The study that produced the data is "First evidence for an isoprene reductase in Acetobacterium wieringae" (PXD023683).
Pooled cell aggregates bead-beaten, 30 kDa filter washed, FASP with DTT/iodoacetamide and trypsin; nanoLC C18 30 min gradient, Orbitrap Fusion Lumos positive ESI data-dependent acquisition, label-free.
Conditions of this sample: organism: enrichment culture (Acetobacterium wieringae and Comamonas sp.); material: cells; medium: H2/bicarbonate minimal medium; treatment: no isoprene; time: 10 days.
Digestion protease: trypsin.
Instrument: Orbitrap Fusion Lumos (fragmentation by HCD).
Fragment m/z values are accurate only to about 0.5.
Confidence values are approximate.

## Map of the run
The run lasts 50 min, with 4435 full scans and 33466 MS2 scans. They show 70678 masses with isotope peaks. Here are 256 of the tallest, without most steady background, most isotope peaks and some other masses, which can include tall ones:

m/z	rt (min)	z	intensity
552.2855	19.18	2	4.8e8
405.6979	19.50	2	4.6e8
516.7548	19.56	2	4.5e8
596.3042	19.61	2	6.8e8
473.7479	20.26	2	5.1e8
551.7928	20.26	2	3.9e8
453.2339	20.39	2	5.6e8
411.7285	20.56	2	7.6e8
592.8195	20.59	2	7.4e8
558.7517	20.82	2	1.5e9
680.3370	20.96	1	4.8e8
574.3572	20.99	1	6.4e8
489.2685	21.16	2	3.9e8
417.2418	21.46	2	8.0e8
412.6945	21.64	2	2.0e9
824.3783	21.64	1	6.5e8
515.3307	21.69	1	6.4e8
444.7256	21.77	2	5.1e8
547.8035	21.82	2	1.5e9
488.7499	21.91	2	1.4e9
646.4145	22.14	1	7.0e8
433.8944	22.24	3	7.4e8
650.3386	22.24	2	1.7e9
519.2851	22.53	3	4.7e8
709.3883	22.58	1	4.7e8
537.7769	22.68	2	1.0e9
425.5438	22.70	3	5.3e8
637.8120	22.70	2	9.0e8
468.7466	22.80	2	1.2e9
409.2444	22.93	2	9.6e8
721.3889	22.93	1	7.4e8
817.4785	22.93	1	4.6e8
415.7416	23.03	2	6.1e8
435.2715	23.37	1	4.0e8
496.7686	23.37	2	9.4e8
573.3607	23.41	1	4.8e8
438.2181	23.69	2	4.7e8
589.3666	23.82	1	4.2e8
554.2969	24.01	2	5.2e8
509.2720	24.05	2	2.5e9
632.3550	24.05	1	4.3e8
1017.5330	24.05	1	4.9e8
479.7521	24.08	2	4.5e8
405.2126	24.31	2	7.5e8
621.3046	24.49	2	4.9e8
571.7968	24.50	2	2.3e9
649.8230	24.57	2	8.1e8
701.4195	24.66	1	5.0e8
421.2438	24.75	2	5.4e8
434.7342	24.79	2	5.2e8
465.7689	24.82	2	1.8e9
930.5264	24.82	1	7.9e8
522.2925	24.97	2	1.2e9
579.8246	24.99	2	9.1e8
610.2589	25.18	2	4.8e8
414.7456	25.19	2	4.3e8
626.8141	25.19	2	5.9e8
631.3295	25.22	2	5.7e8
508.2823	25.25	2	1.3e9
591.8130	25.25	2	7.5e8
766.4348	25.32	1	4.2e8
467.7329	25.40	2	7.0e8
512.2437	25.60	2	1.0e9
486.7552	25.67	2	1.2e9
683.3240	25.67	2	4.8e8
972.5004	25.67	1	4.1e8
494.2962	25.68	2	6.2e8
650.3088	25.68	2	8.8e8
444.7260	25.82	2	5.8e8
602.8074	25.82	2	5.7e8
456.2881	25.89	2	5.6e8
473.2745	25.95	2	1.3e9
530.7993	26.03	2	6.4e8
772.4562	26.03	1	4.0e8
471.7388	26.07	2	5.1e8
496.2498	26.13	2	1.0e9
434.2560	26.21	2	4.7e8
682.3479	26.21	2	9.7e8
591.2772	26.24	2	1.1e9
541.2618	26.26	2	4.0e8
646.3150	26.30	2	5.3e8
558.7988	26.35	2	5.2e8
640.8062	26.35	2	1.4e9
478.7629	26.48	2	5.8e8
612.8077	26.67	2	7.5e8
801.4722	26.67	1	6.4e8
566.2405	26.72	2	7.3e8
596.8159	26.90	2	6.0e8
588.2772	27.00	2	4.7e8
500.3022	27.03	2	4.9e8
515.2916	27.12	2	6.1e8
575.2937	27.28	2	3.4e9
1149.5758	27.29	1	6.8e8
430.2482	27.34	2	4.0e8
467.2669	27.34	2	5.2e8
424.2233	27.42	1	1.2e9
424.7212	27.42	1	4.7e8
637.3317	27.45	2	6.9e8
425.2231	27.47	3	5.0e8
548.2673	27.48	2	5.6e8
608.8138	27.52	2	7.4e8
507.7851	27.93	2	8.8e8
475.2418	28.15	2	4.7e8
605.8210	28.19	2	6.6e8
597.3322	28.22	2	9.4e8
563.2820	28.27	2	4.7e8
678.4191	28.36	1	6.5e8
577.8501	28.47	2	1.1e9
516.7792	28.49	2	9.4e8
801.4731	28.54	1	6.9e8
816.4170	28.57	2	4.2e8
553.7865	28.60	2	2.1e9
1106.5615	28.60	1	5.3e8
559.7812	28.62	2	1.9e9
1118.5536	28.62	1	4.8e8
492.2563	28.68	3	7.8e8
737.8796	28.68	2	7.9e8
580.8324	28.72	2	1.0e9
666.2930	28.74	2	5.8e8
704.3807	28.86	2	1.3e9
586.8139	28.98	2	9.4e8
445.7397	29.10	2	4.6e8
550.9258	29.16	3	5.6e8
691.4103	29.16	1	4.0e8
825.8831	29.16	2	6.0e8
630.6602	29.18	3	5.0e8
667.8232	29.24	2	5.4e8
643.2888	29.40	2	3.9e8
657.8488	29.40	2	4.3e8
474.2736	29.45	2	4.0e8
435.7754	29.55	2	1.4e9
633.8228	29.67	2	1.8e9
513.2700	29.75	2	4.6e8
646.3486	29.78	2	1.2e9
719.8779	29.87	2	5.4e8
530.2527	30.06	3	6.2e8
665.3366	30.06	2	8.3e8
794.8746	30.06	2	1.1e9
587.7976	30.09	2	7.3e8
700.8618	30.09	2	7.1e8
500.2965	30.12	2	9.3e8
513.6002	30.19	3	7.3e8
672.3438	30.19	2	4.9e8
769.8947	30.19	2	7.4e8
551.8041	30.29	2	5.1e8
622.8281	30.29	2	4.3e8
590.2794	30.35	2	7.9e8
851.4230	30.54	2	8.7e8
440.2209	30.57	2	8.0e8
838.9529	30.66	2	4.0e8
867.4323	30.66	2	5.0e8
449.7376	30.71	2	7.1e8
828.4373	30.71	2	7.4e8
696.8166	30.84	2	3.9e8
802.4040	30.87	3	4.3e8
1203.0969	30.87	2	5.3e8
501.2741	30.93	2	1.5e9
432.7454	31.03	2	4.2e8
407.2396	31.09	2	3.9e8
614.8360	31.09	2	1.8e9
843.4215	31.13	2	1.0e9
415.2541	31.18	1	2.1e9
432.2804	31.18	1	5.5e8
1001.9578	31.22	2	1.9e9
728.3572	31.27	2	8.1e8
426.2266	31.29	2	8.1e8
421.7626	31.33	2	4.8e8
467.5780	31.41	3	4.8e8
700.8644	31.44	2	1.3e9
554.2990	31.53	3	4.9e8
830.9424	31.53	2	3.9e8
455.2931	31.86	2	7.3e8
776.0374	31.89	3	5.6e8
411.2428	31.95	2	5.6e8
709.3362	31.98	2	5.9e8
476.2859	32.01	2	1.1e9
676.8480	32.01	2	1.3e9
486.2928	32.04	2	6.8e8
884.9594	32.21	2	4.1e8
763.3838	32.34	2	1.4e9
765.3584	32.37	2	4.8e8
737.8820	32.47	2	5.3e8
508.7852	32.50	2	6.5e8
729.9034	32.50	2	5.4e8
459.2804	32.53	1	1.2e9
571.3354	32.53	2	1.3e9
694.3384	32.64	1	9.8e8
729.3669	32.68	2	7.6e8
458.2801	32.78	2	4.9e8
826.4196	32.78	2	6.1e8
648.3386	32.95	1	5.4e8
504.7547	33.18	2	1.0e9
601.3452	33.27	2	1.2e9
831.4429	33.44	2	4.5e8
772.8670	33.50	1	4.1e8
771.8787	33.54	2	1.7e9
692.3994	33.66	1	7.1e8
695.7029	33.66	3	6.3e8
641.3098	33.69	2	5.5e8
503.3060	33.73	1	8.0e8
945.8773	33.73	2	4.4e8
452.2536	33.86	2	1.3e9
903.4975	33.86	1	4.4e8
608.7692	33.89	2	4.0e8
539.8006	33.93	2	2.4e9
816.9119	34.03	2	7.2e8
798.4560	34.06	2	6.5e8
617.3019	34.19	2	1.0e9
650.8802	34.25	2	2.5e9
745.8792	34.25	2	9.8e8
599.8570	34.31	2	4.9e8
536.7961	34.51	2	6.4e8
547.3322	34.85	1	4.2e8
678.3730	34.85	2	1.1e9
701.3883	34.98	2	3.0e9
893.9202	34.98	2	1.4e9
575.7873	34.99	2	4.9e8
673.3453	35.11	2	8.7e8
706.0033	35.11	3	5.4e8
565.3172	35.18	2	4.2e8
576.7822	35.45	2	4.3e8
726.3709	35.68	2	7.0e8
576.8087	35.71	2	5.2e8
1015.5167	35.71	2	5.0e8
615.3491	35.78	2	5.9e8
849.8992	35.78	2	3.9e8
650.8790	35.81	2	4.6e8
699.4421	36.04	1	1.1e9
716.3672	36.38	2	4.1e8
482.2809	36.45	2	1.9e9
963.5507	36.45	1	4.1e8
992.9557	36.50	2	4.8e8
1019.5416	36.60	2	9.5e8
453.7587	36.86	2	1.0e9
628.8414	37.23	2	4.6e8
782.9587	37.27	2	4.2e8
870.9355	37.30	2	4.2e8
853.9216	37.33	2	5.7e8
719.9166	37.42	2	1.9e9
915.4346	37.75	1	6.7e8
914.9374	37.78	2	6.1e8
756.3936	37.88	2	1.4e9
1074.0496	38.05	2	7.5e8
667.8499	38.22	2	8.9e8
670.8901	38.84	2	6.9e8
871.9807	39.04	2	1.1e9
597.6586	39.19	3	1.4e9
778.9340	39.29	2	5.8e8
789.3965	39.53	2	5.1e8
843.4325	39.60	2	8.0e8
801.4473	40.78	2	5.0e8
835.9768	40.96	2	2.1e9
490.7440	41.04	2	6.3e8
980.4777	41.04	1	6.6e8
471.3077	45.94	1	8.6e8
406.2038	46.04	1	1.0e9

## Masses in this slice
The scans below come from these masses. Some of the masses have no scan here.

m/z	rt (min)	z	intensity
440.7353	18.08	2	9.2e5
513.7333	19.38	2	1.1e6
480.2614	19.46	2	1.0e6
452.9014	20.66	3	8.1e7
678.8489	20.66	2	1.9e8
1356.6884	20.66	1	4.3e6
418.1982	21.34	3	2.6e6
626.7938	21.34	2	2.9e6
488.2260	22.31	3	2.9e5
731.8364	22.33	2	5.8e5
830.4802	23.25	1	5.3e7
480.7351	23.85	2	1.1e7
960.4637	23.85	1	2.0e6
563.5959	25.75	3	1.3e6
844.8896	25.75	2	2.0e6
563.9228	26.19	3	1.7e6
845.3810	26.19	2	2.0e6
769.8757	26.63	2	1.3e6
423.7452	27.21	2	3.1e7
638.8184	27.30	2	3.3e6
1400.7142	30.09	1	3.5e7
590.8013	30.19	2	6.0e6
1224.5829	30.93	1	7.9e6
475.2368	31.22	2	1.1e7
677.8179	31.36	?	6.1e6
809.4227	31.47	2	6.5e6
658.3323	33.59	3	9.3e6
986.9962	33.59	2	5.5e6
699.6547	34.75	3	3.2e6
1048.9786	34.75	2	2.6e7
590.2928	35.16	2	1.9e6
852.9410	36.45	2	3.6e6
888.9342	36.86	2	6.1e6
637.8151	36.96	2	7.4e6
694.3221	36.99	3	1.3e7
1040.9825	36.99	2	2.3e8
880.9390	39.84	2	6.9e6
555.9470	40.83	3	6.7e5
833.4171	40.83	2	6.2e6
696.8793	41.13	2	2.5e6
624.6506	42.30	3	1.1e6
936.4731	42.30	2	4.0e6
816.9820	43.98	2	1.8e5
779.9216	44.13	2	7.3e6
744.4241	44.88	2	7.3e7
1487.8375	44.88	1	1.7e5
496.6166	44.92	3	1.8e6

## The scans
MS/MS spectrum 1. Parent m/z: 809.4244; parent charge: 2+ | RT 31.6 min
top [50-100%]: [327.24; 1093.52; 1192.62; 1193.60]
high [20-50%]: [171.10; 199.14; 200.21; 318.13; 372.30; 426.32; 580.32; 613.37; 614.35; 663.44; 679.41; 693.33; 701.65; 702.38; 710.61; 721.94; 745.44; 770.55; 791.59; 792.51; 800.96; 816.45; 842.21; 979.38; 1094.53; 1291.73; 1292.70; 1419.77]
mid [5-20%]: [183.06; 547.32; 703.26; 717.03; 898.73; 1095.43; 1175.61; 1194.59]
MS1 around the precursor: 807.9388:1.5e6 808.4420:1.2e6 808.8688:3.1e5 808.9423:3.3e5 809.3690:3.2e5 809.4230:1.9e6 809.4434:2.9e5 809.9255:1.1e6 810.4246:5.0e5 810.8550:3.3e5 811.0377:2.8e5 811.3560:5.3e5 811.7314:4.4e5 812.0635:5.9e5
Peptide: VVQVVNYHVFDGNK
Confidence: secure
Peak annotations: 171.10: a(2), 199.14: b(2), 318.13: y(3), 327.24: b(3), 426.32: b(4), 547.32: y(9)^2+, 580.32: y(5), 679.41: y(6), 710.61: y(12)^2+, 816.45: y(7), 979.38: y(8), 1093.52: y(9), 1094.53: y(9) isotope, 1175.61: y(10)-NH3, 1192.62: y(10), 1193.60: y(10) isotope, 1291.73: y(11), 1292.70: y(11) isotope, 1419.77: y(12)

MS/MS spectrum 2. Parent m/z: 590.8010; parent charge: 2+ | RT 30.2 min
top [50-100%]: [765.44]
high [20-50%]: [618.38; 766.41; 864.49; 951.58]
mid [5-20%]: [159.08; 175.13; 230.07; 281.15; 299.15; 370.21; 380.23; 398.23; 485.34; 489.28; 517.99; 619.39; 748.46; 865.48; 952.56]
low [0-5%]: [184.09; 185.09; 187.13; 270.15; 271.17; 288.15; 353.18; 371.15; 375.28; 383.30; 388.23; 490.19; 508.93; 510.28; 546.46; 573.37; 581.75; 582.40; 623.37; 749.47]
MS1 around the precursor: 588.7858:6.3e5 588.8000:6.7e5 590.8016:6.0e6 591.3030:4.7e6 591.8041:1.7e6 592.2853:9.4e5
Peptide: AGTSVFENSIR
Confidence: secure
Peak annotations: 175.13: y(1), 230.07: b(3), 270.15: y(2)-H2O, 288.15: y(2), 299.15: b(4)-H2O, 375.28: y(3), 383.30: y(6)^2+, 388.23: a(5), 398.23: b(5)-H2O, 489.28: y(4), 490.19: y(4) isotope, 618.38: y(5), 619.39: y(5) isotope, 748.46: y(6)-NH3, 749.47: y(6)-NH3 isotope, 765.44: y(6), 766.41: y(6) isotope, 864.49: y(7), 865.48: y(7) isotope, 951.58: y(8), 952.56: y(8) isotope

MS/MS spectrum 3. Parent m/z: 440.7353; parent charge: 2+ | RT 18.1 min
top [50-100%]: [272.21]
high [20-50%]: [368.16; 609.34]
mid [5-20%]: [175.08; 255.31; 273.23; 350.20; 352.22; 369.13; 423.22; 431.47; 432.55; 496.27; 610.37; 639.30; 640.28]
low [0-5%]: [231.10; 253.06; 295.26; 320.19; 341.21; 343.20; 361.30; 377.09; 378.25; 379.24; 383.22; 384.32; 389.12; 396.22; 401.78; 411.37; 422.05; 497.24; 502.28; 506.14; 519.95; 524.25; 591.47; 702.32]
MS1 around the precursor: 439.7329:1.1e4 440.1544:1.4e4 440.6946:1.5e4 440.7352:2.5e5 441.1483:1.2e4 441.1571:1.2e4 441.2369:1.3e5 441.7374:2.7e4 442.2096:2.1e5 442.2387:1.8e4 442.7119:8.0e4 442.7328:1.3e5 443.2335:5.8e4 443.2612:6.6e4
Peptide: LKHDDPR
Confidence: favoured
Peak annotations: 175.08: y(1), 272.21: y(2), 320.19: y(5)^2+, 361.30: b(3)-H2O, 379.24: b(3), 502.28: y(4), 609.34: b(5), 610.37: b(5) isotope, 639.30: y(5), 640.28: y(5) isotope

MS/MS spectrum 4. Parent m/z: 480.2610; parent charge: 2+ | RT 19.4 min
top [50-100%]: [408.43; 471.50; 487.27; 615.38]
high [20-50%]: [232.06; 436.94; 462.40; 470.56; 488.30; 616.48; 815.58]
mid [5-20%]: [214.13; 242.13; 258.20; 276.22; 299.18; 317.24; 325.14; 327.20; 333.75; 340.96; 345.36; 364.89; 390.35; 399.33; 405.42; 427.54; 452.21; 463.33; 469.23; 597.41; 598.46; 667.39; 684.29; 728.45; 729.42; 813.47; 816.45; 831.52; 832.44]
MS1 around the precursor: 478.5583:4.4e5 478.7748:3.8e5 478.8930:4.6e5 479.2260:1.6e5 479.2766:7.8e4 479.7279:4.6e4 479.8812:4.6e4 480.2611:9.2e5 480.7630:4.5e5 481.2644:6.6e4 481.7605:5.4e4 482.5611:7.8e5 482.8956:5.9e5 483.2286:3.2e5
Peptide: SGSLKPNEK
Confidence: secure
Peak annotations: 214.13: b(3)-H2O, 232.06: b(3), 258.20: y(2)-H2O, 276.22: y(2), 317.24: a(4), 327.20: b(4)-H2O, 345.36: b(4), 364.89: y(6)^2+, 390.35: y(3), 408.43: y(7)^2+, 436.94: y(8)^2+, 469.23: y(4)-H2O, 471.50: p-H2O^2+, 487.27: y(4), 488.30: y(4) isotope, 597.41: y(5)-H2O, 615.38: y(5), 616.48: y(5) isotope, 667.39: b(7)-NH3, 684.29: b(7), 728.45: y(6), 813.47: b(8), 815.58: y(7), 816.45: y(7) isotope

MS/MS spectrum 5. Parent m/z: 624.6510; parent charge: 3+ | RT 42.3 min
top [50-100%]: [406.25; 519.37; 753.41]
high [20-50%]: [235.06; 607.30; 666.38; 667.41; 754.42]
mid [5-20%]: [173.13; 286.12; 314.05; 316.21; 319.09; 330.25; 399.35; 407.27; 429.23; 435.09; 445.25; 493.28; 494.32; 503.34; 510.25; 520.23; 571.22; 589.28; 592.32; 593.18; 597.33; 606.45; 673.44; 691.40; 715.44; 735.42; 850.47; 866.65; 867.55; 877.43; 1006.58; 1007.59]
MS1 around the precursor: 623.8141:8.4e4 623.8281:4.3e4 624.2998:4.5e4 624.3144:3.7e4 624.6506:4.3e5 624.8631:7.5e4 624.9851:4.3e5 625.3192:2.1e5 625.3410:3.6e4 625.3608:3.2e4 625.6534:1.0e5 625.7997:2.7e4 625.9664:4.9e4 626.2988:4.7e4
Peptide: YVTEVVADEISFLSSGR
Confidence: secure
Peak annotations: 319.09: y(3), 406.25: y(4), 407.27: y(4) isotope, 493.28: b(4), 519.37: y(5), 520.23: y(5) isotope, 592.32: b(5), 666.38: y(6), 667.41: y(6) isotope, 673.44: b(6)-H2O, 691.40: b(6), 735.42: y(7)-H2O, 753.41: y(7), 754.42: y(7) isotope, 866.65: y(8), 877.43: b(8), 1006.58: b(9)

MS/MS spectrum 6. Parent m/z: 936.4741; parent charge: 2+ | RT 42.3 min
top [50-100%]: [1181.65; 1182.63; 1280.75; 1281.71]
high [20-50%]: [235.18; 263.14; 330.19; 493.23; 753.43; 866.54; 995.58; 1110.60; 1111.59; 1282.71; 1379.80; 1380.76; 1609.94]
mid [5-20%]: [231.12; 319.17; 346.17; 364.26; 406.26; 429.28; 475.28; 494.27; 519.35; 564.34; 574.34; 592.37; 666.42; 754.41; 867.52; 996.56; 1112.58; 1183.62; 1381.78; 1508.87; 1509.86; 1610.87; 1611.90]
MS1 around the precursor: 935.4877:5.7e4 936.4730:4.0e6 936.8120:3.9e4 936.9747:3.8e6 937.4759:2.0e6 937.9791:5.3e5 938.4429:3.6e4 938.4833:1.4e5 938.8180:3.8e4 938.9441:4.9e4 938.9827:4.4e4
The same neutral mass as scan 5, in a different charge state and at about the same time. Recurring here: scan 5's b(4), b(5), y(3), y(4), y(5), y(6), y(7) and y(8).
Peptide: YVTEVVADEISFLSSGR
Confidence: secure
Peak annotations: 235.18: a(2), 263.14: b(2), 319.17: y(3), 346.17: b(3)-H2O, 364.26: b(3), 406.26: y(4), 475.28: b(4)-H2O, 493.23: b(4), 494.27: b(4) isotope, 519.35: y(5), 564.34: a(5), 574.34: b(5)-H2O, 592.37: b(5), 666.42: y(6), 753.43: y(7), 754.41: y(7) isotope, 866.54: y(8), 867.52: y(8) isotope, 995.58: y(9), 996.56: y(9) isotope, 1110.60: y(10), 1111.59: y(10) isotope, 1181.65: y(11), 1182.63: y(11) isotope, 1280.75: y(12), 1281.71: y(12) isotope, 1379.80: y(13), 1380.76: y(13) isotope, 1508.87: y(14), 1509.86: y(14) isotope, 1609.94: y(15), 1610.87: y(15) isotope

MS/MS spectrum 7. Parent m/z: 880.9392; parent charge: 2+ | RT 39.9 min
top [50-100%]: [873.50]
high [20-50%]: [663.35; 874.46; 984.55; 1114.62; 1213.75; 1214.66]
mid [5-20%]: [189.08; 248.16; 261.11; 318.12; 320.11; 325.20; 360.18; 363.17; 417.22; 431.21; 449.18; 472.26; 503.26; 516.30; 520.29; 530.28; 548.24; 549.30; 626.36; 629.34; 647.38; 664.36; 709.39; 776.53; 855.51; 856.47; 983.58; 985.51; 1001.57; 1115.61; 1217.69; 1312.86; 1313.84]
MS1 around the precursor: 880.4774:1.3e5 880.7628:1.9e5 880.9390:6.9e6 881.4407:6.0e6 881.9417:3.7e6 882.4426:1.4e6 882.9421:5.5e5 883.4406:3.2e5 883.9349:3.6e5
Peptide: MGMEVVLQPINWDTK
Confidence: secure
Peak annotations: 189.08: b(2), 248.16: y(2), 320.11: b(3), 363.17: y(3), 431.21: b(4)-H2O, 449.18: b(4), 520.29: a(5), 530.28: b(5)-H2O, 548.24: b(5), 549.30: y(4), 629.34: b(6)-H2O, 647.38: b(6), 663.35: y(5), 664.36: y(5) isotope, 776.53: y(6), 855.51: y(7)-H2O, 856.47: y(7)-NH3, 873.50: y(7), 874.46: y(7) isotope, 983.58: y(8)-H2O, 984.55: y(8)-NH3, 1001.57: y(8), 1114.62: y(9), 1115.61: y(9) isotope, 1213.75: y(10), 1214.66: y(10) isotope, 1312.86: y(11), 1313.84: y(11) isotope

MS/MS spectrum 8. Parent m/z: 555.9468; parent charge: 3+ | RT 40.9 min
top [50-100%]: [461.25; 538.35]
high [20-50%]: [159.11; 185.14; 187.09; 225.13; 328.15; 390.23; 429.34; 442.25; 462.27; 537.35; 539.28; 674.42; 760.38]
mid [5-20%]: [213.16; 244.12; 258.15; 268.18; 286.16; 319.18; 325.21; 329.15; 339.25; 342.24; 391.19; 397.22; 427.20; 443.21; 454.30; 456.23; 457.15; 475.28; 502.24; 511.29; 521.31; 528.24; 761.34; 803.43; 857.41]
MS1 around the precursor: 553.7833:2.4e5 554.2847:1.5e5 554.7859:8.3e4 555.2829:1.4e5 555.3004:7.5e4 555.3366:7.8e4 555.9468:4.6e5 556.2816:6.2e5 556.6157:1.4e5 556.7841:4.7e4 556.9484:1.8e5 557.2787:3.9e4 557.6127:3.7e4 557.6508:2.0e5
Peptide: LVDVFSAMENVAAGSR
Confidence: secure
Peak annotations: 185.14: a(2), 213.16: b(2), 244.12: y(2)-H2O, 319.18: y(3), 328.15: b(3), 390.23: y(4), 391.19: y(4) isotope, 427.20: b(4), 461.25: y(5), 462.27: y(5) isotope, 674.42: y(7) or b(13)^2+, 803.43: y(8)

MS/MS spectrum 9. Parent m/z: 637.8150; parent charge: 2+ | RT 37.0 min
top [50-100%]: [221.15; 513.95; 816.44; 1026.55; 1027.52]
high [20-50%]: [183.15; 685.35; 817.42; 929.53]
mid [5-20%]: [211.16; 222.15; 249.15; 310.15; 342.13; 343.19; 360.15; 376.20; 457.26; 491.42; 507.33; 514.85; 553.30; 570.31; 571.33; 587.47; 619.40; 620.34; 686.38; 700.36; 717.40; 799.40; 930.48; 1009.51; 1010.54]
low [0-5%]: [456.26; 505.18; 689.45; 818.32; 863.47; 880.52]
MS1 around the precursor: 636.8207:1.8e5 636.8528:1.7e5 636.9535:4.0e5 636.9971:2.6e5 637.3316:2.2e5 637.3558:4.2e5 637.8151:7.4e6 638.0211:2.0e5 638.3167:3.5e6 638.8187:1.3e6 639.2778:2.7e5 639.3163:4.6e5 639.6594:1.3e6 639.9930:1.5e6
Peptide: TFPIMNNFYK
Confidence: secure
Peak annotations: 221.15: a(2), 249.15: b(2), 310.15: y(2), 343.19: y(5)^2+, 457.26: y(3), 513.95: y(8)^2+, 553.30: y(4)-H2O, 571.33: y(4), 587.47: y(9)^2+, 685.35: y(5), 799.40: y(6)-NH3, 816.44: y(6), 817.42: y(6) isotope, 929.53: y(7), 930.48: y(7) isotope, 1009.51: y(8)-NH3, 1010.54: y(8)-NH3 isotope, 1026.55: y(8), 1027.52: y(8) isotope

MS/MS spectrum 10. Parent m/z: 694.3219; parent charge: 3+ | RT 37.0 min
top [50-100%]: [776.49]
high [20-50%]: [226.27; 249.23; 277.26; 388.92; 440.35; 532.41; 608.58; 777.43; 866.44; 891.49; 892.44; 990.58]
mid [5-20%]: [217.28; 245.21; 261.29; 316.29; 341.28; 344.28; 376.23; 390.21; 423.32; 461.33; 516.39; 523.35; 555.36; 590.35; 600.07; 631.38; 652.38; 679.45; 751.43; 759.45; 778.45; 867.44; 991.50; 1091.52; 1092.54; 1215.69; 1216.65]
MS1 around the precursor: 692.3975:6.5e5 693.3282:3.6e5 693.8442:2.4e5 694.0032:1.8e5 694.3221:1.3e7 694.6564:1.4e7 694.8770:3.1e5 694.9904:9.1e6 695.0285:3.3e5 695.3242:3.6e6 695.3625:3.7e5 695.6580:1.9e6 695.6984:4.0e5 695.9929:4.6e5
Peptide: LYMDEVDPQVDPFAAENK
Confidence: secure
Peak annotations: 249.23: a(2), 261.29: y(2), 277.26: b(2), 376.23: b(6)^2+, 388.92: y(7)^2+, 390.21: y(3), 461.33: y(4), 523.35: b(4), 532.41: y(5), 608.58: y(11)^2+, 652.38: b(5), 679.45: y(6), 751.43: b(6), 759.45: y(7)-NH3, 776.49: y(7), 777.43: y(7) isotope, 866.44: b(7), 867.44: b(7) isotope, 891.49: y(8), 892.44: y(8) isotope, 990.58: y(9), 991.50: y(9) isotope, 1091.52: b(9), 1092.54: b(9) isotope, 1215.69: y(11), 1216.65: y(11) isotope

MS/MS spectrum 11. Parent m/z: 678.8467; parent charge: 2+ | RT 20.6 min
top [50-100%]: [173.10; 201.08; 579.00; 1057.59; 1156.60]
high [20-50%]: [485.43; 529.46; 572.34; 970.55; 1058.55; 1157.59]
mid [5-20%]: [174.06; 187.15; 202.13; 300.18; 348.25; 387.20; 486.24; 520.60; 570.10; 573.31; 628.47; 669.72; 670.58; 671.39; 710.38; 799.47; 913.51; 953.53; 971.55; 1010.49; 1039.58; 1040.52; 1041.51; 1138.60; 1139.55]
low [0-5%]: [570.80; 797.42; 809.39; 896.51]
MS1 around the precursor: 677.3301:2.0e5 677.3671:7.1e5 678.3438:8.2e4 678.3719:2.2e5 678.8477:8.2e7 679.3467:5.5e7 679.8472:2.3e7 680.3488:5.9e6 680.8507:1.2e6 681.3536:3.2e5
Peptide: TVVSGNQVSHSNK
Confidence: secure
Peak annotations: 173.10: a(2), 201.08: b(2), 300.18: b(3), 348.25: y(3), 387.20: b(4), 485.43: y(4), 529.46: y(10)^2+, 570.10: y(11)-H2O^2+, 572.34: y(5), 573.31: y(5) isotope, 579.00: y(11)^2+, 628.47: y(12)^2+, 671.39: y(6), 799.47: y(7), 896.51: y(8)-NH3, 913.51: y(8), 953.53: y(9)-NH3, 970.55: y(9), 971.55: y(9) isotope, 1039.58: y(10)-H2O, 1040.52: y(10)-NH3, 1041.51: y(10)-NH3 isotope, 1057.59: y(10), 1058.55: y(10) isotope, 1138.60: y(11)-H2O, 1139.55: y(11)-NH3, 1156.60: y(11), 1157.59: y(11) isotope

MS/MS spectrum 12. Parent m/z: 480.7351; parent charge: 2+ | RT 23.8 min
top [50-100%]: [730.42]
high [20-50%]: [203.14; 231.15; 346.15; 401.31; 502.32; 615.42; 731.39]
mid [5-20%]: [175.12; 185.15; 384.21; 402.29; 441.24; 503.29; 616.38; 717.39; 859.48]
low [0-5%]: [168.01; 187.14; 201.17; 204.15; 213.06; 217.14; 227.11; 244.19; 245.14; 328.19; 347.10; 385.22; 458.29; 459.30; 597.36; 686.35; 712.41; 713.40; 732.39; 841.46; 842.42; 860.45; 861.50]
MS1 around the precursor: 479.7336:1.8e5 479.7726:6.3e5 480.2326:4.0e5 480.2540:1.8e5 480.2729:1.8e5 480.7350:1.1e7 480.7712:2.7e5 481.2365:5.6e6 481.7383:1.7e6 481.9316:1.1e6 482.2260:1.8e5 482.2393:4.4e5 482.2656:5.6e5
Peptide: TEDLTPER
Confidence: secure
Peak annotations: 175.12: y(1), 203.14: a(2), 213.06: b(2)-H2O, 231.15: b(2), 328.19: b(3)-H2O, 346.15: b(3), 384.21: y(3)-NH3, 385.22: y(3)-NH3 isotope, 401.31: y(3), 402.29: y(3) isotope, 441.24: b(4)-H2O, 459.30: b(4), 502.32: y(4), 503.29: y(4) isotope, 597.36: y(5)-H2O, 615.42: y(5), 616.38: y(5) isotope, 712.41: y(6)-H2O, 730.42: y(6), 731.39: y(6) isotope, 841.46: y(7)-H2O, 859.48: y(7), 860.45: y(7) isotope

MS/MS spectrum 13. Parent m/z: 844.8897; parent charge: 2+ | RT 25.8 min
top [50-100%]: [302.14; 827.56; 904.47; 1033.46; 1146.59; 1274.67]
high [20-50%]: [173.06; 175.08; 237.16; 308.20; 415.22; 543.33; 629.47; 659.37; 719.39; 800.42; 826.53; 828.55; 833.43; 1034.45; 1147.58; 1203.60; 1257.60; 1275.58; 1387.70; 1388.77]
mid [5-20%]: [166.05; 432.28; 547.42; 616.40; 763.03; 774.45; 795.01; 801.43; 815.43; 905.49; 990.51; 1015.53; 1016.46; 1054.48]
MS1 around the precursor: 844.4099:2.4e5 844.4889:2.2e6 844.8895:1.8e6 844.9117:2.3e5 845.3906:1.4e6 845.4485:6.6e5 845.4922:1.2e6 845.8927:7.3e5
Peptide: GDEIQIEANGDDEKR
Confidence: secure
Peak annotations: 173.06: b(2), 175.08: y(1), 302.14: b(3), 415.22: b(4), 432.28: y(3), 543.33: b(5), 547.42: y(4), 719.39: y(6), 815.43: y(7)-H2O, 833.43: y(7), 904.47: y(8), 905.49: y(8) isotope, 1015.53: y(9)-H2O, 1016.46: y(9)-NH3, 1033.46: y(9), 1034.45: y(9) isotope, 1146.59: y(10), 1147.58: y(10) isotope, 1257.60: b(12), 1274.67: y(11), 1275.58: y(11) isotope, 1387.70: y(12), 1388.77: y(12) isotope

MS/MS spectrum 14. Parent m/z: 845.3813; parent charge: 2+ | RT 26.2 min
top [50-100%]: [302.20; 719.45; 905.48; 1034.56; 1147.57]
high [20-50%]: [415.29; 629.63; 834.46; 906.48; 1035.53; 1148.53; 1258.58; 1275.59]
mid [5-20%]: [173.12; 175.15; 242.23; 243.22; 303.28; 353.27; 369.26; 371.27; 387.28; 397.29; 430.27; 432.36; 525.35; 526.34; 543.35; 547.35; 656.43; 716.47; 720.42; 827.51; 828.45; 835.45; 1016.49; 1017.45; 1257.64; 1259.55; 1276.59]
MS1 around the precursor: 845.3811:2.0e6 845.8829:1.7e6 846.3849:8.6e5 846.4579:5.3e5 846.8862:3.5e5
Compared with scan 13, this peptide measures about 0.98 Da heavier. The peaks in common include scan 13's b(2), b(3), b(4), b(5), y(1), y(3), y(4) and y(6).
Peptide: GDEIQIEAN[Deamidated]GDDEKR
Confidence: probable
Peak annotations: 173.12: b(2), 175.15: y(1), 302.20: b(3), 303.28: y(2), 387.28: a(4), 397.29: b(4)-H2O, 415.29: b(4), 432.36: y(3), 525.35: b(5)-H2O, 526.34: b(5)-NH3, 543.35: b(5), 547.35: y(4), 656.43: b(6), 719.45: y(6), 720.42: y(6) isotope, 834.46: y(7), 835.45: y(7) isotope, 905.48: y(8), 906.48: y(8) isotope, 1016.49: y(9)-H2O, 1034.56: y(9), 1035.53: y(9) isotope, 1147.57: y(10), 1148.53: y(10) isotope, 1257.64: y(11)-H2O, 1258.58: b(12), 1259.55: b(12) isotope, 1275.59: y(11), 1276.59: y(11) isotope

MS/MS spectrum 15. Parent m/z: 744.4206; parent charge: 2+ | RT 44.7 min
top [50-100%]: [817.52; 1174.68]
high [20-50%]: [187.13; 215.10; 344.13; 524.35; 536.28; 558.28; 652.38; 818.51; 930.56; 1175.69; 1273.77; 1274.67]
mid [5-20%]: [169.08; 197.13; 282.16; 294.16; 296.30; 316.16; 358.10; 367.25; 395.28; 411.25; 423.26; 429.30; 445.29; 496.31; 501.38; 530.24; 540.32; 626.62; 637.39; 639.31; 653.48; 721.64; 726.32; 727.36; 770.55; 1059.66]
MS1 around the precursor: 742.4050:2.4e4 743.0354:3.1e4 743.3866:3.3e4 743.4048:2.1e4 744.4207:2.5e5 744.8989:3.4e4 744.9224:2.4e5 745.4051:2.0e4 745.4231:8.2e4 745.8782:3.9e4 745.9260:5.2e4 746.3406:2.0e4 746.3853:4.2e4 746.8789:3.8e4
Peptide: LTVDEIPAILEKF
Confidence: secure
Peak annotations: 187.13: a(2), 197.13: b(2)-H2O, 215.10: b(2), 294.16: y(2), 296.30: b(3)-H2O, 411.25: b(4)-H2O, 423.26: y(3), 429.30: b(4), 530.24: a(5) or y(9)^2+, 536.28: y(4), 540.32: b(5)-H2O, 558.28: b(5), 637.39: y(11)^2+, 817.52: y(7), 818.51: y(7) isotope, 930.56: y(8), 1059.66: y(9), 1174.68: y(10), 1175.69: y(10) isotope, 1273.77: y(11)

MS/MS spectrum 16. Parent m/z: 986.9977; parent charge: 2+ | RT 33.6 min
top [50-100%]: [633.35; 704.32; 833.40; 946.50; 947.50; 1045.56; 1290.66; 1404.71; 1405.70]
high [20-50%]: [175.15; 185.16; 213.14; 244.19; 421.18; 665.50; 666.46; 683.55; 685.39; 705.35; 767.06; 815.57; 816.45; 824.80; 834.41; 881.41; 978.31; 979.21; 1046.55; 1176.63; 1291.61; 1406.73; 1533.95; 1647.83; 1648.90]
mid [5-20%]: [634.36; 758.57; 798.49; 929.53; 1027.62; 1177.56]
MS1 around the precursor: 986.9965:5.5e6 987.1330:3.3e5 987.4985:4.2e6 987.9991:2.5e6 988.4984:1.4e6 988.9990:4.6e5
Peptide: LVLDKNNMVIEAPDMDR
Confidence: secure
Peak annotations: 175.15: y(1), 185.16: a(2), 213.14: b(2), 421.18: y(3), 633.35: y(5), 634.36: y(5) isotope, 665.50: b(6)-H2O, 666.46: b(6)-NH3, 683.55: b(6), 704.32: y(6), 705.35: y(6) isotope, 767.06: y(13)^2+, 815.57: y(14)-H2O^2+, 824.80: y(14)^2+, 833.40: y(7), 834.41: y(7) isotope, 881.41: y(15)^2+, 929.53: y(8)-NH3, 946.50: y(8), 947.50: y(8) isotope, 978.31: p-H2O^2+, 1027.62: b(9), 1045.56: y(9), 1046.55: y(9) isotope, 1176.63: y(10), 1177.56: y(10) isotope, 1290.66: y(11), 1291.61: y(11) isotope, 1404.71: y(12), 1405.70: y(12) isotope, 1647.83: y(14)

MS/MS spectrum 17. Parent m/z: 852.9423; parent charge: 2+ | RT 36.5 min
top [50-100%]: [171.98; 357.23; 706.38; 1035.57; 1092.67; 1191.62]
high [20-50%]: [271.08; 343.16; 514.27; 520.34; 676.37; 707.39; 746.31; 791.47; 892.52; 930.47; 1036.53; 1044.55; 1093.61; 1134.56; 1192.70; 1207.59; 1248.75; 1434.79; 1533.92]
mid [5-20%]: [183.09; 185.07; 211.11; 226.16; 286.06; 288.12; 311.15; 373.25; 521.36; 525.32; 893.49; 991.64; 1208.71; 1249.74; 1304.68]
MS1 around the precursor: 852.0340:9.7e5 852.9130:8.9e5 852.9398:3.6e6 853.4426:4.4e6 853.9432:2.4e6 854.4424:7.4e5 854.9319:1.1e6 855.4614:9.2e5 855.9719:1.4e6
Peptide: LATDLGVSEIPFEGEK
Confidence: probable
Peak annotations: 185.07: b(2), 286.06: b(3), 373.25: a(4), 514.27: b(5), 706.38: y(6), 707.39: y(6) isotope, 930.47: y(8)-H2O, 1035.57: y(9), 1036.53: y(9) isotope, 1134.56: y(10), 1191.62: y(11), 1192.70: y(11) isotope, 1304.68: y(12)

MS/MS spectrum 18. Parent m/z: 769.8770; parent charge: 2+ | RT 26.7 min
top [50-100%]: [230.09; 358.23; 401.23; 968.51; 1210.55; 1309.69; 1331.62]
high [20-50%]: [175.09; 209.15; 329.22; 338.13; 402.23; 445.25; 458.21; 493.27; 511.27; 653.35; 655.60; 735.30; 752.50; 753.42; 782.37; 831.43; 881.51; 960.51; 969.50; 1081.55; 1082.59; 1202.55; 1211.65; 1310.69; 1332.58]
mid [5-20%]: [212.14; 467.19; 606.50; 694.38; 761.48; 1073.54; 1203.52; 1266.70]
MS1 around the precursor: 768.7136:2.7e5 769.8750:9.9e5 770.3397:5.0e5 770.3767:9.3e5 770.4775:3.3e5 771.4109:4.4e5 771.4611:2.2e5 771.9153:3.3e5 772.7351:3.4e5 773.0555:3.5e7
Peptide: TQVEISVEHDPER
Confidence: secure
Peak annotations: 175.09: y(1), 212.14: b(2)-H2O, 230.09: b(2), 329.22: b(3), 401.23: y(3), 402.23: y(3) isotope, 458.21: b(4), 653.35: y(5), 655.60: y(11)^2+, 782.37: y(6), 881.51: y(7), 968.51: y(8), 969.50: y(8) isotope, 1081.55: y(9), 1082.59: y(9) isotope, 1210.55: y(10), 1211.65: y(10) isotope, 1309.69: y(11), 1310.69: y(11) isotope

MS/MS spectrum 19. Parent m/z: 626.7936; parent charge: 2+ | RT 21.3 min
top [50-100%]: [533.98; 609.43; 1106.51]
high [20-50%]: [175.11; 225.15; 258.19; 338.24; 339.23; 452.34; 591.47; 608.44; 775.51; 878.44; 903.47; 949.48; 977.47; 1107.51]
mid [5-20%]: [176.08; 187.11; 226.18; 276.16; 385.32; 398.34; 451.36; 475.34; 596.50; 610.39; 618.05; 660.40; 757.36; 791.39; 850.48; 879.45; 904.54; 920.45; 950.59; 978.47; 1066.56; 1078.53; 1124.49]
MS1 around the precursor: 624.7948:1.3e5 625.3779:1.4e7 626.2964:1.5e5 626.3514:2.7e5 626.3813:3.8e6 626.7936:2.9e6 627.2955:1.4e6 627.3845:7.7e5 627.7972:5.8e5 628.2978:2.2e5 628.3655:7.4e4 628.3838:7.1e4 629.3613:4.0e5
Peptide: ADYQDREVEK
Confidence: secure
Peak annotations: 187.11: b(2), 258.19: y(2)-H2O, 276.16: y(2), 452.34: y(7)^2+, 533.98: y(8)^2+, 591.47: y(9)^2+, 618.05: p-H2O^2+, 660.40: y(5), 757.36: y(6)-H2O, 775.51: y(6), 878.44: b(7), 879.45: b(7) isotope, 903.47: y(7), 904.54: y(7) isotope, 949.48: a(8), 977.47: b(8), 978.47: b(8) isotope, 1066.56: y(8), 1078.53: a(9), 1106.51: b(9), 1107.51: b(9) isotope

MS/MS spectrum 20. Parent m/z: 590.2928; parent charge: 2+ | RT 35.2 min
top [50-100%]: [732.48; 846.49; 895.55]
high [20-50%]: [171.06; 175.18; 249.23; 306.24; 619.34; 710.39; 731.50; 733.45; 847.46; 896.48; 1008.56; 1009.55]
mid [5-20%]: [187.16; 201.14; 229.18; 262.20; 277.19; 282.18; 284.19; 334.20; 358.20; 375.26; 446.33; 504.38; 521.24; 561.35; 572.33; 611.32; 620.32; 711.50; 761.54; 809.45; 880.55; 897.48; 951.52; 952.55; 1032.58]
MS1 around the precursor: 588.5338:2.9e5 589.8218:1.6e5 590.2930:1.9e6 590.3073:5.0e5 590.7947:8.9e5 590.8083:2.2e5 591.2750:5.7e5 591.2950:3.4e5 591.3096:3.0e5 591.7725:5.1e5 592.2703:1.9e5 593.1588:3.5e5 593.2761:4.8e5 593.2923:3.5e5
Peptide: FWDGLDATVR
Confidence: secure
Peak annotations: 175.18: y(1), 306.24: a(2), 334.20: b(2), 375.26: y(3), 446.33: y(4), 561.35: y(5), 619.34: b(5), 620.32: b(5) isotope, 731.50: y(7), 846.49: y(8), 847.46: y(8) isotope, 1032.58: y(9)

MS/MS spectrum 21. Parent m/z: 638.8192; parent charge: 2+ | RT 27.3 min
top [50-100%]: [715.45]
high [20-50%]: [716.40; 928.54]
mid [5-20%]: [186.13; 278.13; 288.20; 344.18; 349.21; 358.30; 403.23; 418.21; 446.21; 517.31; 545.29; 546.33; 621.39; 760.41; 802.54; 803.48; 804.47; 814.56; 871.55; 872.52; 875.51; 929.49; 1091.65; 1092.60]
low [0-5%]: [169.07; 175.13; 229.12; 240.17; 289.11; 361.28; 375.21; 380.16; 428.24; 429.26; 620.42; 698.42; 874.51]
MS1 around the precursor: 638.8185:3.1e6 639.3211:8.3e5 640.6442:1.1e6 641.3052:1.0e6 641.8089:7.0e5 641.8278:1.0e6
Peptide: ANYGGVPQSDLR
Confidence: secure
Peak annotations: 169.07: b(2)-NH3, 175.13: y(1), 186.13: b(2), 288.20: y(2), 349.21: b(3), 358.30: y(6)^2+, 403.23: y(3), 446.21: b(5)-NH3, 545.29: b(6)-NH3, 546.33: y(10)^2+, 698.42: y(6)-NH3, 715.45: y(6), 716.40: y(6) isotope, 814.56: y(7), 871.55: y(8), 872.52: y(8) isotope, 874.51: b(9), 928.54: y(9), 929.49: y(9) isotope, 1091.65: y(10), 1092.60: y(10) isotope

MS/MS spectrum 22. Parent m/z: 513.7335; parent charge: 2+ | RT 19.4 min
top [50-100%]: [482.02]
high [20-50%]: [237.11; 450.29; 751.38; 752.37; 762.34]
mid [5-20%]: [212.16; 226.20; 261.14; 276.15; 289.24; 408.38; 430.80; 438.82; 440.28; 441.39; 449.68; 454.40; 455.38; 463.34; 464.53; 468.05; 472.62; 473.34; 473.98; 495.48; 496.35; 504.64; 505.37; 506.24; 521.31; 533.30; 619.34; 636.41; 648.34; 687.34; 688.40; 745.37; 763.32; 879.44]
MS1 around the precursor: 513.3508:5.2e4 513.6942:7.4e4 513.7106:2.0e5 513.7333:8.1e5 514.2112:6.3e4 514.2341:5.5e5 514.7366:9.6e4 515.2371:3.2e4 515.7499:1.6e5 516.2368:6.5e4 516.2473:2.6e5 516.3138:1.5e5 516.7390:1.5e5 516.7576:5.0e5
Peptide: M[Oxidation]KDDLM[Oxidation]NK
Confidence: secure
Peak annotations: 261.14: y(2) or y(4)^2+, 276.15: b(2), 408.38: y(3), 440.28: y(7)^2+, 504.64: p-H2O^2+, 506.24: b(4), 521.31: y(4), 636.41: y(5), 751.38: y(6), 752.37: y(6) isotope, 879.44: y(7)

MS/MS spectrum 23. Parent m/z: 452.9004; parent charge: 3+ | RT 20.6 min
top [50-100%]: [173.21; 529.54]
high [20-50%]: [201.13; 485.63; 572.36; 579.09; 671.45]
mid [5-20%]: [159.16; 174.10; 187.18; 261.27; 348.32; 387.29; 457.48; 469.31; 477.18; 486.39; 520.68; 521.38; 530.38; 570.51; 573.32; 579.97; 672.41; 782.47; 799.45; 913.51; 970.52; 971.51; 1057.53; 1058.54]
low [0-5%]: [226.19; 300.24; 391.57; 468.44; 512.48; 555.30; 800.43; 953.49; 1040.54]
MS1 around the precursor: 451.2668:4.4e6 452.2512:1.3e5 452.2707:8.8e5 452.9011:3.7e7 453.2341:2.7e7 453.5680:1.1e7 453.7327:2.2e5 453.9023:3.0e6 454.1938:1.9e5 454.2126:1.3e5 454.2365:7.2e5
The same neutral mass as scan 11, in a different charge state and at about the same time. Recurring here: that scan's y(5), y(6), y(7), y(8), y(9), y(10), y(10)^2+ and y(11)^2+.
Peptide: TVVSGNQVSHSNK
Confidence: secure
Peak annotations: 173.21: a(2), 201.13: b(2), 261.27: y(2), 300.24: b(3), 348.32: y(3), 387.29: b(4), 457.48: y(8)^2+, 485.63: y(9)^2+, 529.54: y(10)^2+, 555.30: y(5)-NH3, 572.36: y(5), 573.32: y(5) isotope, 579.09: y(11)^2+, 671.45: y(6), 672.41: y(6) isotope, 782.47: y(7)-NH3, 799.45: y(7), 800.43: y(7) isotope, 913.51: y(8), 953.49: y(9)-NH3, 970.52: y(9), 971.51: y(9) isotope, 1040.54: y(10)-NH3, 1057.53: y(10), 1058.54: y(10) isotope

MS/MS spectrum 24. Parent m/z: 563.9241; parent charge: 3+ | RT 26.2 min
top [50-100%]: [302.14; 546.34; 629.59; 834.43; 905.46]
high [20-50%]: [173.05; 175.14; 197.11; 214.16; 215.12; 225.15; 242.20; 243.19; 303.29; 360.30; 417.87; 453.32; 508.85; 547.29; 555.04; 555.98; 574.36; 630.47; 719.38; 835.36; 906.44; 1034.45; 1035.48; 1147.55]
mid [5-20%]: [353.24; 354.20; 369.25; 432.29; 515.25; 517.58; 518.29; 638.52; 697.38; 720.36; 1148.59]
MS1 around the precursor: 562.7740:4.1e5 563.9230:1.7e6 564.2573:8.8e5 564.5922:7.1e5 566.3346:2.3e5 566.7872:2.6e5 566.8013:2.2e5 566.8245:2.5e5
The same neutral mass as scan 14, at another charge and at about the same time. Recurring here: scan 14's y(2), y(3), y(4), y(6), y(7), y(8), y(9) and y(10).
Peptide: GDEIQIEAN[Deamidated]GDDEKR
Confidence: secure
Peak annotations: 173.05: b(2), 175.14: y(1), 302.14: b(3), 303.29: y(2), 360.30: y(6)^2+, 417.87: y(7)^2+, 432.29: y(3), 453.32: y(8)^2+, 517.58: y(9)^2+, 547.29: y(4), 574.36: y(10)^2+, 629.59: b(12)^2+ or y(11)-H2O^2+, 638.52: y(11)^2+, 719.38: y(6), 720.36: y(6) isotope, 834.43: y(7), 835.36: y(7) isotope, 905.46: y(8), 906.44: y(8) isotope, 1034.45: y(9), 1035.48: y(9) isotope, 1147.55: y(10), 1148.59: y(10) isotope

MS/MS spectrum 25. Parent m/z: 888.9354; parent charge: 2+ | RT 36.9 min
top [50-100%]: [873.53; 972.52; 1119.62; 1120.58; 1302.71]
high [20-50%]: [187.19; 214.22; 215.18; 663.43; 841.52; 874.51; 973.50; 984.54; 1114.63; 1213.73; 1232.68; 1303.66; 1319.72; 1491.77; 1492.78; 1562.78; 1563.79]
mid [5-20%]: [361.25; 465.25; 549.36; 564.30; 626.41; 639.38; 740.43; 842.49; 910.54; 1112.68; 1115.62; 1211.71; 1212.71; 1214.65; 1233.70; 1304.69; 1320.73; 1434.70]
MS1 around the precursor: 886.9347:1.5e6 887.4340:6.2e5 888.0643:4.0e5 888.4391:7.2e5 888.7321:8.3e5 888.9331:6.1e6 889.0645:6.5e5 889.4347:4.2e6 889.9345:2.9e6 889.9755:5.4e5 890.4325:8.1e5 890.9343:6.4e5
Relative to scan 7, the neutral mass is about 15.99 Da heavier. Recurring here: that scan's y(4), y(7) and y(10). Shifted by that mass: that scan's b(4) to 465.25, b(5) to 564.30.
Peptide: MGM[Oxidation]EVVLQPINWDTK
Confidence: favoured
Alternative assignments: M[Oxidation]GMEVVLQPINWDTK (outside chance)
The doubt is over which residue is modified.
Peak annotations, assuming the first: 465.25: b(4), 549.36: y(4), 564.30: b(5), 663.43: y(5) or b(6), 873.53: y(7), 874.51: y(7) isotope, 984.54: b(9)-NH3 or y(8)-NH3, 1114.63: y(9) or b(10), 1211.71: b(11)-NH3, 1212.71: b(11)-NH3 isotope, 1213.73: y(10), 1214.65: y(10) isotope

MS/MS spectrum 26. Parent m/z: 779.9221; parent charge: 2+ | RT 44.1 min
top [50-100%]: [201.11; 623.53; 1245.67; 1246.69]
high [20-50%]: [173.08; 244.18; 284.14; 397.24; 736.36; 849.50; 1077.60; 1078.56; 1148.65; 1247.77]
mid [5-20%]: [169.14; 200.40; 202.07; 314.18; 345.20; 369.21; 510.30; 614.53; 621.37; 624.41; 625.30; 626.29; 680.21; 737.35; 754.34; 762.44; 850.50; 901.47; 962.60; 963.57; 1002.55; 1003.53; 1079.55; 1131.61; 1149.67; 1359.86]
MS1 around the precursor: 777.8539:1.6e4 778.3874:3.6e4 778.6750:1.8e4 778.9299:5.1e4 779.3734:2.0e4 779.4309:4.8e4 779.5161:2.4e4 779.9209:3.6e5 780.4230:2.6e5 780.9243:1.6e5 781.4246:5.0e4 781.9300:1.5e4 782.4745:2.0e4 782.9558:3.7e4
Peptide: SLLPADLIDEFTPK
Confidence: secure
Peak annotations: 173.08: a(2), 201.11: b(2), 244.18: y(2), 314.18: b(3), 345.20: y(3), 614.53: y(11)-H2O^2+, 621.37: y(5), 623.53: y(11)^2+, 680.21: y(12)^2+, 736.36: y(6), 849.50: y(7), 850.50: y(7) isotope, 962.60: y(8), 1077.60: y(9), 1078.56: y(9) isotope, 1131.61: y(10)-NH3, 1148.65: y(10), 1149.67: y(10) isotope, 1245.67: y(11), 1246.69: y(11) isotope

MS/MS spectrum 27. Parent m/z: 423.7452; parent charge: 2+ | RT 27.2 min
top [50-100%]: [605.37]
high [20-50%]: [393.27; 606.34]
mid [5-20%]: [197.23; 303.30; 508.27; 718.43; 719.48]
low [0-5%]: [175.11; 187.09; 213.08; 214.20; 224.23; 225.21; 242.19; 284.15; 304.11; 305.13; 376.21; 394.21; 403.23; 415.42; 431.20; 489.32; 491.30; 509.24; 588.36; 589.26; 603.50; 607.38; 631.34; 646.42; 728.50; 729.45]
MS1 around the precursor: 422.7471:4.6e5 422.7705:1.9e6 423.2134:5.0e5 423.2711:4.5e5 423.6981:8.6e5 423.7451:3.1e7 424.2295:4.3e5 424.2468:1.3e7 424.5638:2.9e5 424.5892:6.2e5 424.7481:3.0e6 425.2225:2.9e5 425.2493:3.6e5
Peptide: KLPDAFR
Confidence: probable
Peak annotations: 175.11: y(1), 224.23: b(2)-H2O, 242.19: b(2), 303.30: y(5)^2+, 393.27: y(3), 394.21: y(3) isotope, 508.27: y(4), 509.24: y(4) isotope, 588.36: y(5)-NH3, 589.26: y(5)-NH3 isotope, 605.37: y(5), 606.34: y(5) isotope, 718.43: y(6), 719.48: y(6) isotope

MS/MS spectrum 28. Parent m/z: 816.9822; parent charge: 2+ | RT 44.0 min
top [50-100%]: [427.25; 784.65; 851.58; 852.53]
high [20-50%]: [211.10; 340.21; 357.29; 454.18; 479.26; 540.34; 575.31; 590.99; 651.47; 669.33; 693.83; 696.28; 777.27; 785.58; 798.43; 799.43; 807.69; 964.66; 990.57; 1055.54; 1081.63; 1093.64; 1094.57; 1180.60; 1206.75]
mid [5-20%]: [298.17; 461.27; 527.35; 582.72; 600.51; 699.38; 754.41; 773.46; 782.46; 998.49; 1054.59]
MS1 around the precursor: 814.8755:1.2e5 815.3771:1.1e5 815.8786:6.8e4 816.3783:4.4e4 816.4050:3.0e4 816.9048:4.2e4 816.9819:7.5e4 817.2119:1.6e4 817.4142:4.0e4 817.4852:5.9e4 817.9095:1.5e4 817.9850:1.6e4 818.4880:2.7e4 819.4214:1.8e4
Peptide: SPLEIELPGPLNLIK
Confidence: secure
Peak annotations: 298.17: b(3), 427.25: b(4), 540.34: b(5), 600.51: y(5), 669.33: b(6), 754.41: y(7), 773.46: y(14)^2+, 782.46: b(7), 851.58: y(8), 852.53: y(8) isotope, 964.66: y(9), 1093.64: y(10), 1206.75: y(11)

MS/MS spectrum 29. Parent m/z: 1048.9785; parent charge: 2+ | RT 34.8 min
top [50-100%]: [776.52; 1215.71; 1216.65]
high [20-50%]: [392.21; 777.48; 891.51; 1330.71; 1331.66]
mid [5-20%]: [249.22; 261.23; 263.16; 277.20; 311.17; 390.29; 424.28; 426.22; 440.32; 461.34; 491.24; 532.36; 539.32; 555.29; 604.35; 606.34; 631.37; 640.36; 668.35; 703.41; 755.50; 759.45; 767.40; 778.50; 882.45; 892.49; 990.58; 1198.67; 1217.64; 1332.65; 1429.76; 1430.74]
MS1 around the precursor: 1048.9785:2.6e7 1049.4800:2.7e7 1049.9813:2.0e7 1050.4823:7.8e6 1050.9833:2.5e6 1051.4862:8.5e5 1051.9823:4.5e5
Against scan 10, the neutral mass is about 16.00 Da heavier. Shared peaks include that scan's y(2), y(3), y(4), y(5), y(7), y(8), y(9) and y(11). Shifted by that mass: that scan's b(4) to 539.32, b(5) to 668.35, b(6) to 767.40, b(7) to 882.45.
Peptide: LYM[Oxidation]DEVDPQVDPFAAENK
Confidence: secure
Peak annotations: 249.22: a(2), 261.23: y(2), 277.20: b(2), 390.29: y(3), 424.28: b(3), 461.34: y(4), 532.36: y(5), 539.32: b(4), 640.36: a(5), 668.35: b(5), 759.45: y(7)-NH3, 767.40: b(6), 776.52: y(7), 777.48: y(7) isotope, 882.45: b(7), 891.51: y(8), 892.49: y(8) isotope, 990.58: y(9), 1198.67: y(11)-NH3, 1215.71: y(11), 1216.65: y(11) isotope, 1330.71: y(12), 1331.66: y(12) isotope, 1429.76: y(13), 1430.74: y(13) isotope

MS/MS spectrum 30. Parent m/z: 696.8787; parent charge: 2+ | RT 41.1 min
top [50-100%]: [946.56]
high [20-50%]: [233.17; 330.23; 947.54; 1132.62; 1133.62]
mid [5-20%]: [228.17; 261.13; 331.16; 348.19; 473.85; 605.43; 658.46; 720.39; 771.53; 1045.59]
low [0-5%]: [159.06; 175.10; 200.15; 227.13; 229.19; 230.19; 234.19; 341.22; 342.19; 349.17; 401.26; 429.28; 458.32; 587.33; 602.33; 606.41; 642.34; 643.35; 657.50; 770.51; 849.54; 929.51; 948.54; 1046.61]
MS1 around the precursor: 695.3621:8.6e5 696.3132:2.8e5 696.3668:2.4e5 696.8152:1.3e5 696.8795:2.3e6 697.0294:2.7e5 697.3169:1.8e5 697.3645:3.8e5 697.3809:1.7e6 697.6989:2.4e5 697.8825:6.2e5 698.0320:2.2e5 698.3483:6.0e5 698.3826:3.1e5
Peptide: FISVPEDFLLGR
Confidence: favoured
Alternative assignments: FISVPEDFLIGR (outside chance)
The I/L forms fit the peaks equally well.
Peak annotations, assuming the first: 175.10: y(1), 233.17: a(2), 261.13: b(2), 330.23: b(3)-H2O, 348.19: b(3), 429.28: b(4)-H2O, 458.32: y(4), 473.85: y(8)^2+, 587.33: y(5)-H2O, 605.43: y(5), 606.41: y(5) isotope, 720.39: y(6), 770.51: b(7)-H2O, 849.54: y(7), 929.51: y(8)-NH3, 946.56: y(8), 947.54: y(8) isotope, 1045.59: y(9), 1046.61: y(9) isotope, 1132.62: y(10), 1133.62: y(10) isotope

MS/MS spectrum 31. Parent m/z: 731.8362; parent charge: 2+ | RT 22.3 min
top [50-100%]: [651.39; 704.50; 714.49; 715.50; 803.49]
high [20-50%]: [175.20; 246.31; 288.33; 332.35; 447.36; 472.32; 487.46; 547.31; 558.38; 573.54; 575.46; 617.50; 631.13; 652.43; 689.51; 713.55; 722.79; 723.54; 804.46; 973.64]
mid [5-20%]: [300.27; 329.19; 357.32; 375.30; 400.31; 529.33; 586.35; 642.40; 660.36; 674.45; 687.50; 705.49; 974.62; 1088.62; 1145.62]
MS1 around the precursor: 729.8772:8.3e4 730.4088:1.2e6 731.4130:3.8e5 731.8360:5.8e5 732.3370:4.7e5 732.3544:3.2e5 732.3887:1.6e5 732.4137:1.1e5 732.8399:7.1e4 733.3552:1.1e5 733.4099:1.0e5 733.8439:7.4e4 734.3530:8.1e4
Peptide: DSDGDGIVEKDGQK
Confidence: secure
Peak annotations: 175.20: a(2), 300.27: b(3)-H2O, 332.35: y(3), 357.32: b(4)-H2O, 375.30: b(4), 447.36: y(4), 472.32: b(5)-H2O, 487.46: y(9)^2+, 529.33: b(6)-H2O, 547.31: b(6), 558.38: y(5)-NH3, 573.54: y(11)^2+, 575.46: y(5), 631.13: y(12)^2+, 642.40: b(7)-H2O, 660.36: b(7), 674.45: y(13)^2+, 687.50: y(6)-NH3, 704.50: y(6), 705.49: y(6) isotope, 722.79: p-H2O^2+, 803.49: y(7), 804.46: y(7) isotope, 973.64: y(9), 974.62: y(9) isotope, 1088.62: y(10), 1145.62: y(11)

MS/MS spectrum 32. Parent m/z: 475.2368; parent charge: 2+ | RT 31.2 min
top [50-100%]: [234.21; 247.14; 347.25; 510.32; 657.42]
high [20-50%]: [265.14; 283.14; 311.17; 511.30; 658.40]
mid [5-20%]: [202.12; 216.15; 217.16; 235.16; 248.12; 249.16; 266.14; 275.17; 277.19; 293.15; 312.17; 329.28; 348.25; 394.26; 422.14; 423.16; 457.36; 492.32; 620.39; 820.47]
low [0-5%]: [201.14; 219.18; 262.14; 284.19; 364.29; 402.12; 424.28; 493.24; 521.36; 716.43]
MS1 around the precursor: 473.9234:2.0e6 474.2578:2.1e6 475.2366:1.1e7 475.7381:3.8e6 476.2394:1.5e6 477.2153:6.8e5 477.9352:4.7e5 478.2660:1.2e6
Peptide: EYFYISK
Confidence: secure
Peak annotations: 216.15: y(2)-H2O, 234.21: y(2), 265.14: a(2), 275.17: b(2)-H2O, 293.15: b(2), 329.28: y(3)-H2O or y(5)^2+, 347.25: y(3), 422.14: b(3)-H2O, 423.16: b(3)-H2O isotope, 492.32: y(4)-H2O, 510.32: y(4), 511.30: y(4) isotope, 657.42: y(5), 658.40: y(5) isotope, 716.43: b(5), 820.47: y(6)

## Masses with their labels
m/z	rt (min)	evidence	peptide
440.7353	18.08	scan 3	LKHDDPR (uncertain)
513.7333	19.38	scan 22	M[Oxidation]KDDLM[Oxidation]NK
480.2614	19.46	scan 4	SGSLKPNEK
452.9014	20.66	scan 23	TVVSGNQVSHSNK
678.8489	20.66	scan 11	TVVSGNQVSHSNK
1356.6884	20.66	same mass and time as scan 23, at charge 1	TVVSGNQVSHSNK
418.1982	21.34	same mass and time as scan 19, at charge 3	ADYQDREVEK
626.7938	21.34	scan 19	ADYQDREVEK
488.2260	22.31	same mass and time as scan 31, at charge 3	DSDGDGIVEKDGQK
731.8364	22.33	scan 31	DSDGDGIVEKDGQK
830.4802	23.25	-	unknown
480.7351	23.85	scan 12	TEDLTPER
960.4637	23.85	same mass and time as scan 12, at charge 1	TEDLTPER
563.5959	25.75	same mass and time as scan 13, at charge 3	GDEIQIEANGDDEKR
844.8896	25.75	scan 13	GDEIQIEANGDDEKR
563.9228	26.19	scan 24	GDEIQIEAN[Deamidated]GDDEKR
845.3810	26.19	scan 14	GDEIQIEAN[Deamidated]GDDEKR
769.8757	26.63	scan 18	TQVEISVEHDPER
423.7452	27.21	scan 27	KLPDAFR
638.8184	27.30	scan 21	ANYGGVPQSDLR
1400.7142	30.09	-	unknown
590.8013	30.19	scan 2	AGTSVFENSIR
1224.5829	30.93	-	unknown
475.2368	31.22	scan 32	EYFYISK
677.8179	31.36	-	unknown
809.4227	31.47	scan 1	VVQVVNYHVFDGNK
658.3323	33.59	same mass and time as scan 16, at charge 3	LVLDKNNMVIEAPDMDR
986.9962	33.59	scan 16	LVLDKNNMVIEAPDMDR
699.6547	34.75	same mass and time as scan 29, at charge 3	LYM[Oxidation]DEVDPQVDPFAAENK
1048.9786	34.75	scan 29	LYM[Oxidation]DEVDPQVDPFAAENK
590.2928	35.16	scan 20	FWDGLDATVR
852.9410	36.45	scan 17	LATDLGVSEIPFEGEK
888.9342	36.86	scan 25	MGM[Oxidation]EVVLQPINWDTK (site uncertain)
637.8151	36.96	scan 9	TFPIMNNFYK
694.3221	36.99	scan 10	LYMDEVDPQVDPFAAENK
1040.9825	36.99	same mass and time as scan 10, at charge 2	LYMDEVDPQVDPFAAENK
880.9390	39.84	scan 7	MGMEVVLQPINWDTK
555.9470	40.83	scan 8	LVDVFSAMENVAAGSR
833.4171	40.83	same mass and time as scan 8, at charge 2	LVDVFSAMENVAAGSR
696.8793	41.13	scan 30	FISVPEDFLLGR (I or L uncertain)
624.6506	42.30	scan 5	YVTEVVADEISFLSSGR
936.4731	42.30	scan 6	YVTEVVADEISFLSSGR
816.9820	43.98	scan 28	SPLEIELPGPLNLIK
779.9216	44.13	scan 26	SLLPADLIDEFTPK
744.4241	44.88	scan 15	LTVDEIPAILEKF
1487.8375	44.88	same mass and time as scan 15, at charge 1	LTVDEIPAILEKF
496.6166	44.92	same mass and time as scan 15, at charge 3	LTVDEIPAILEKF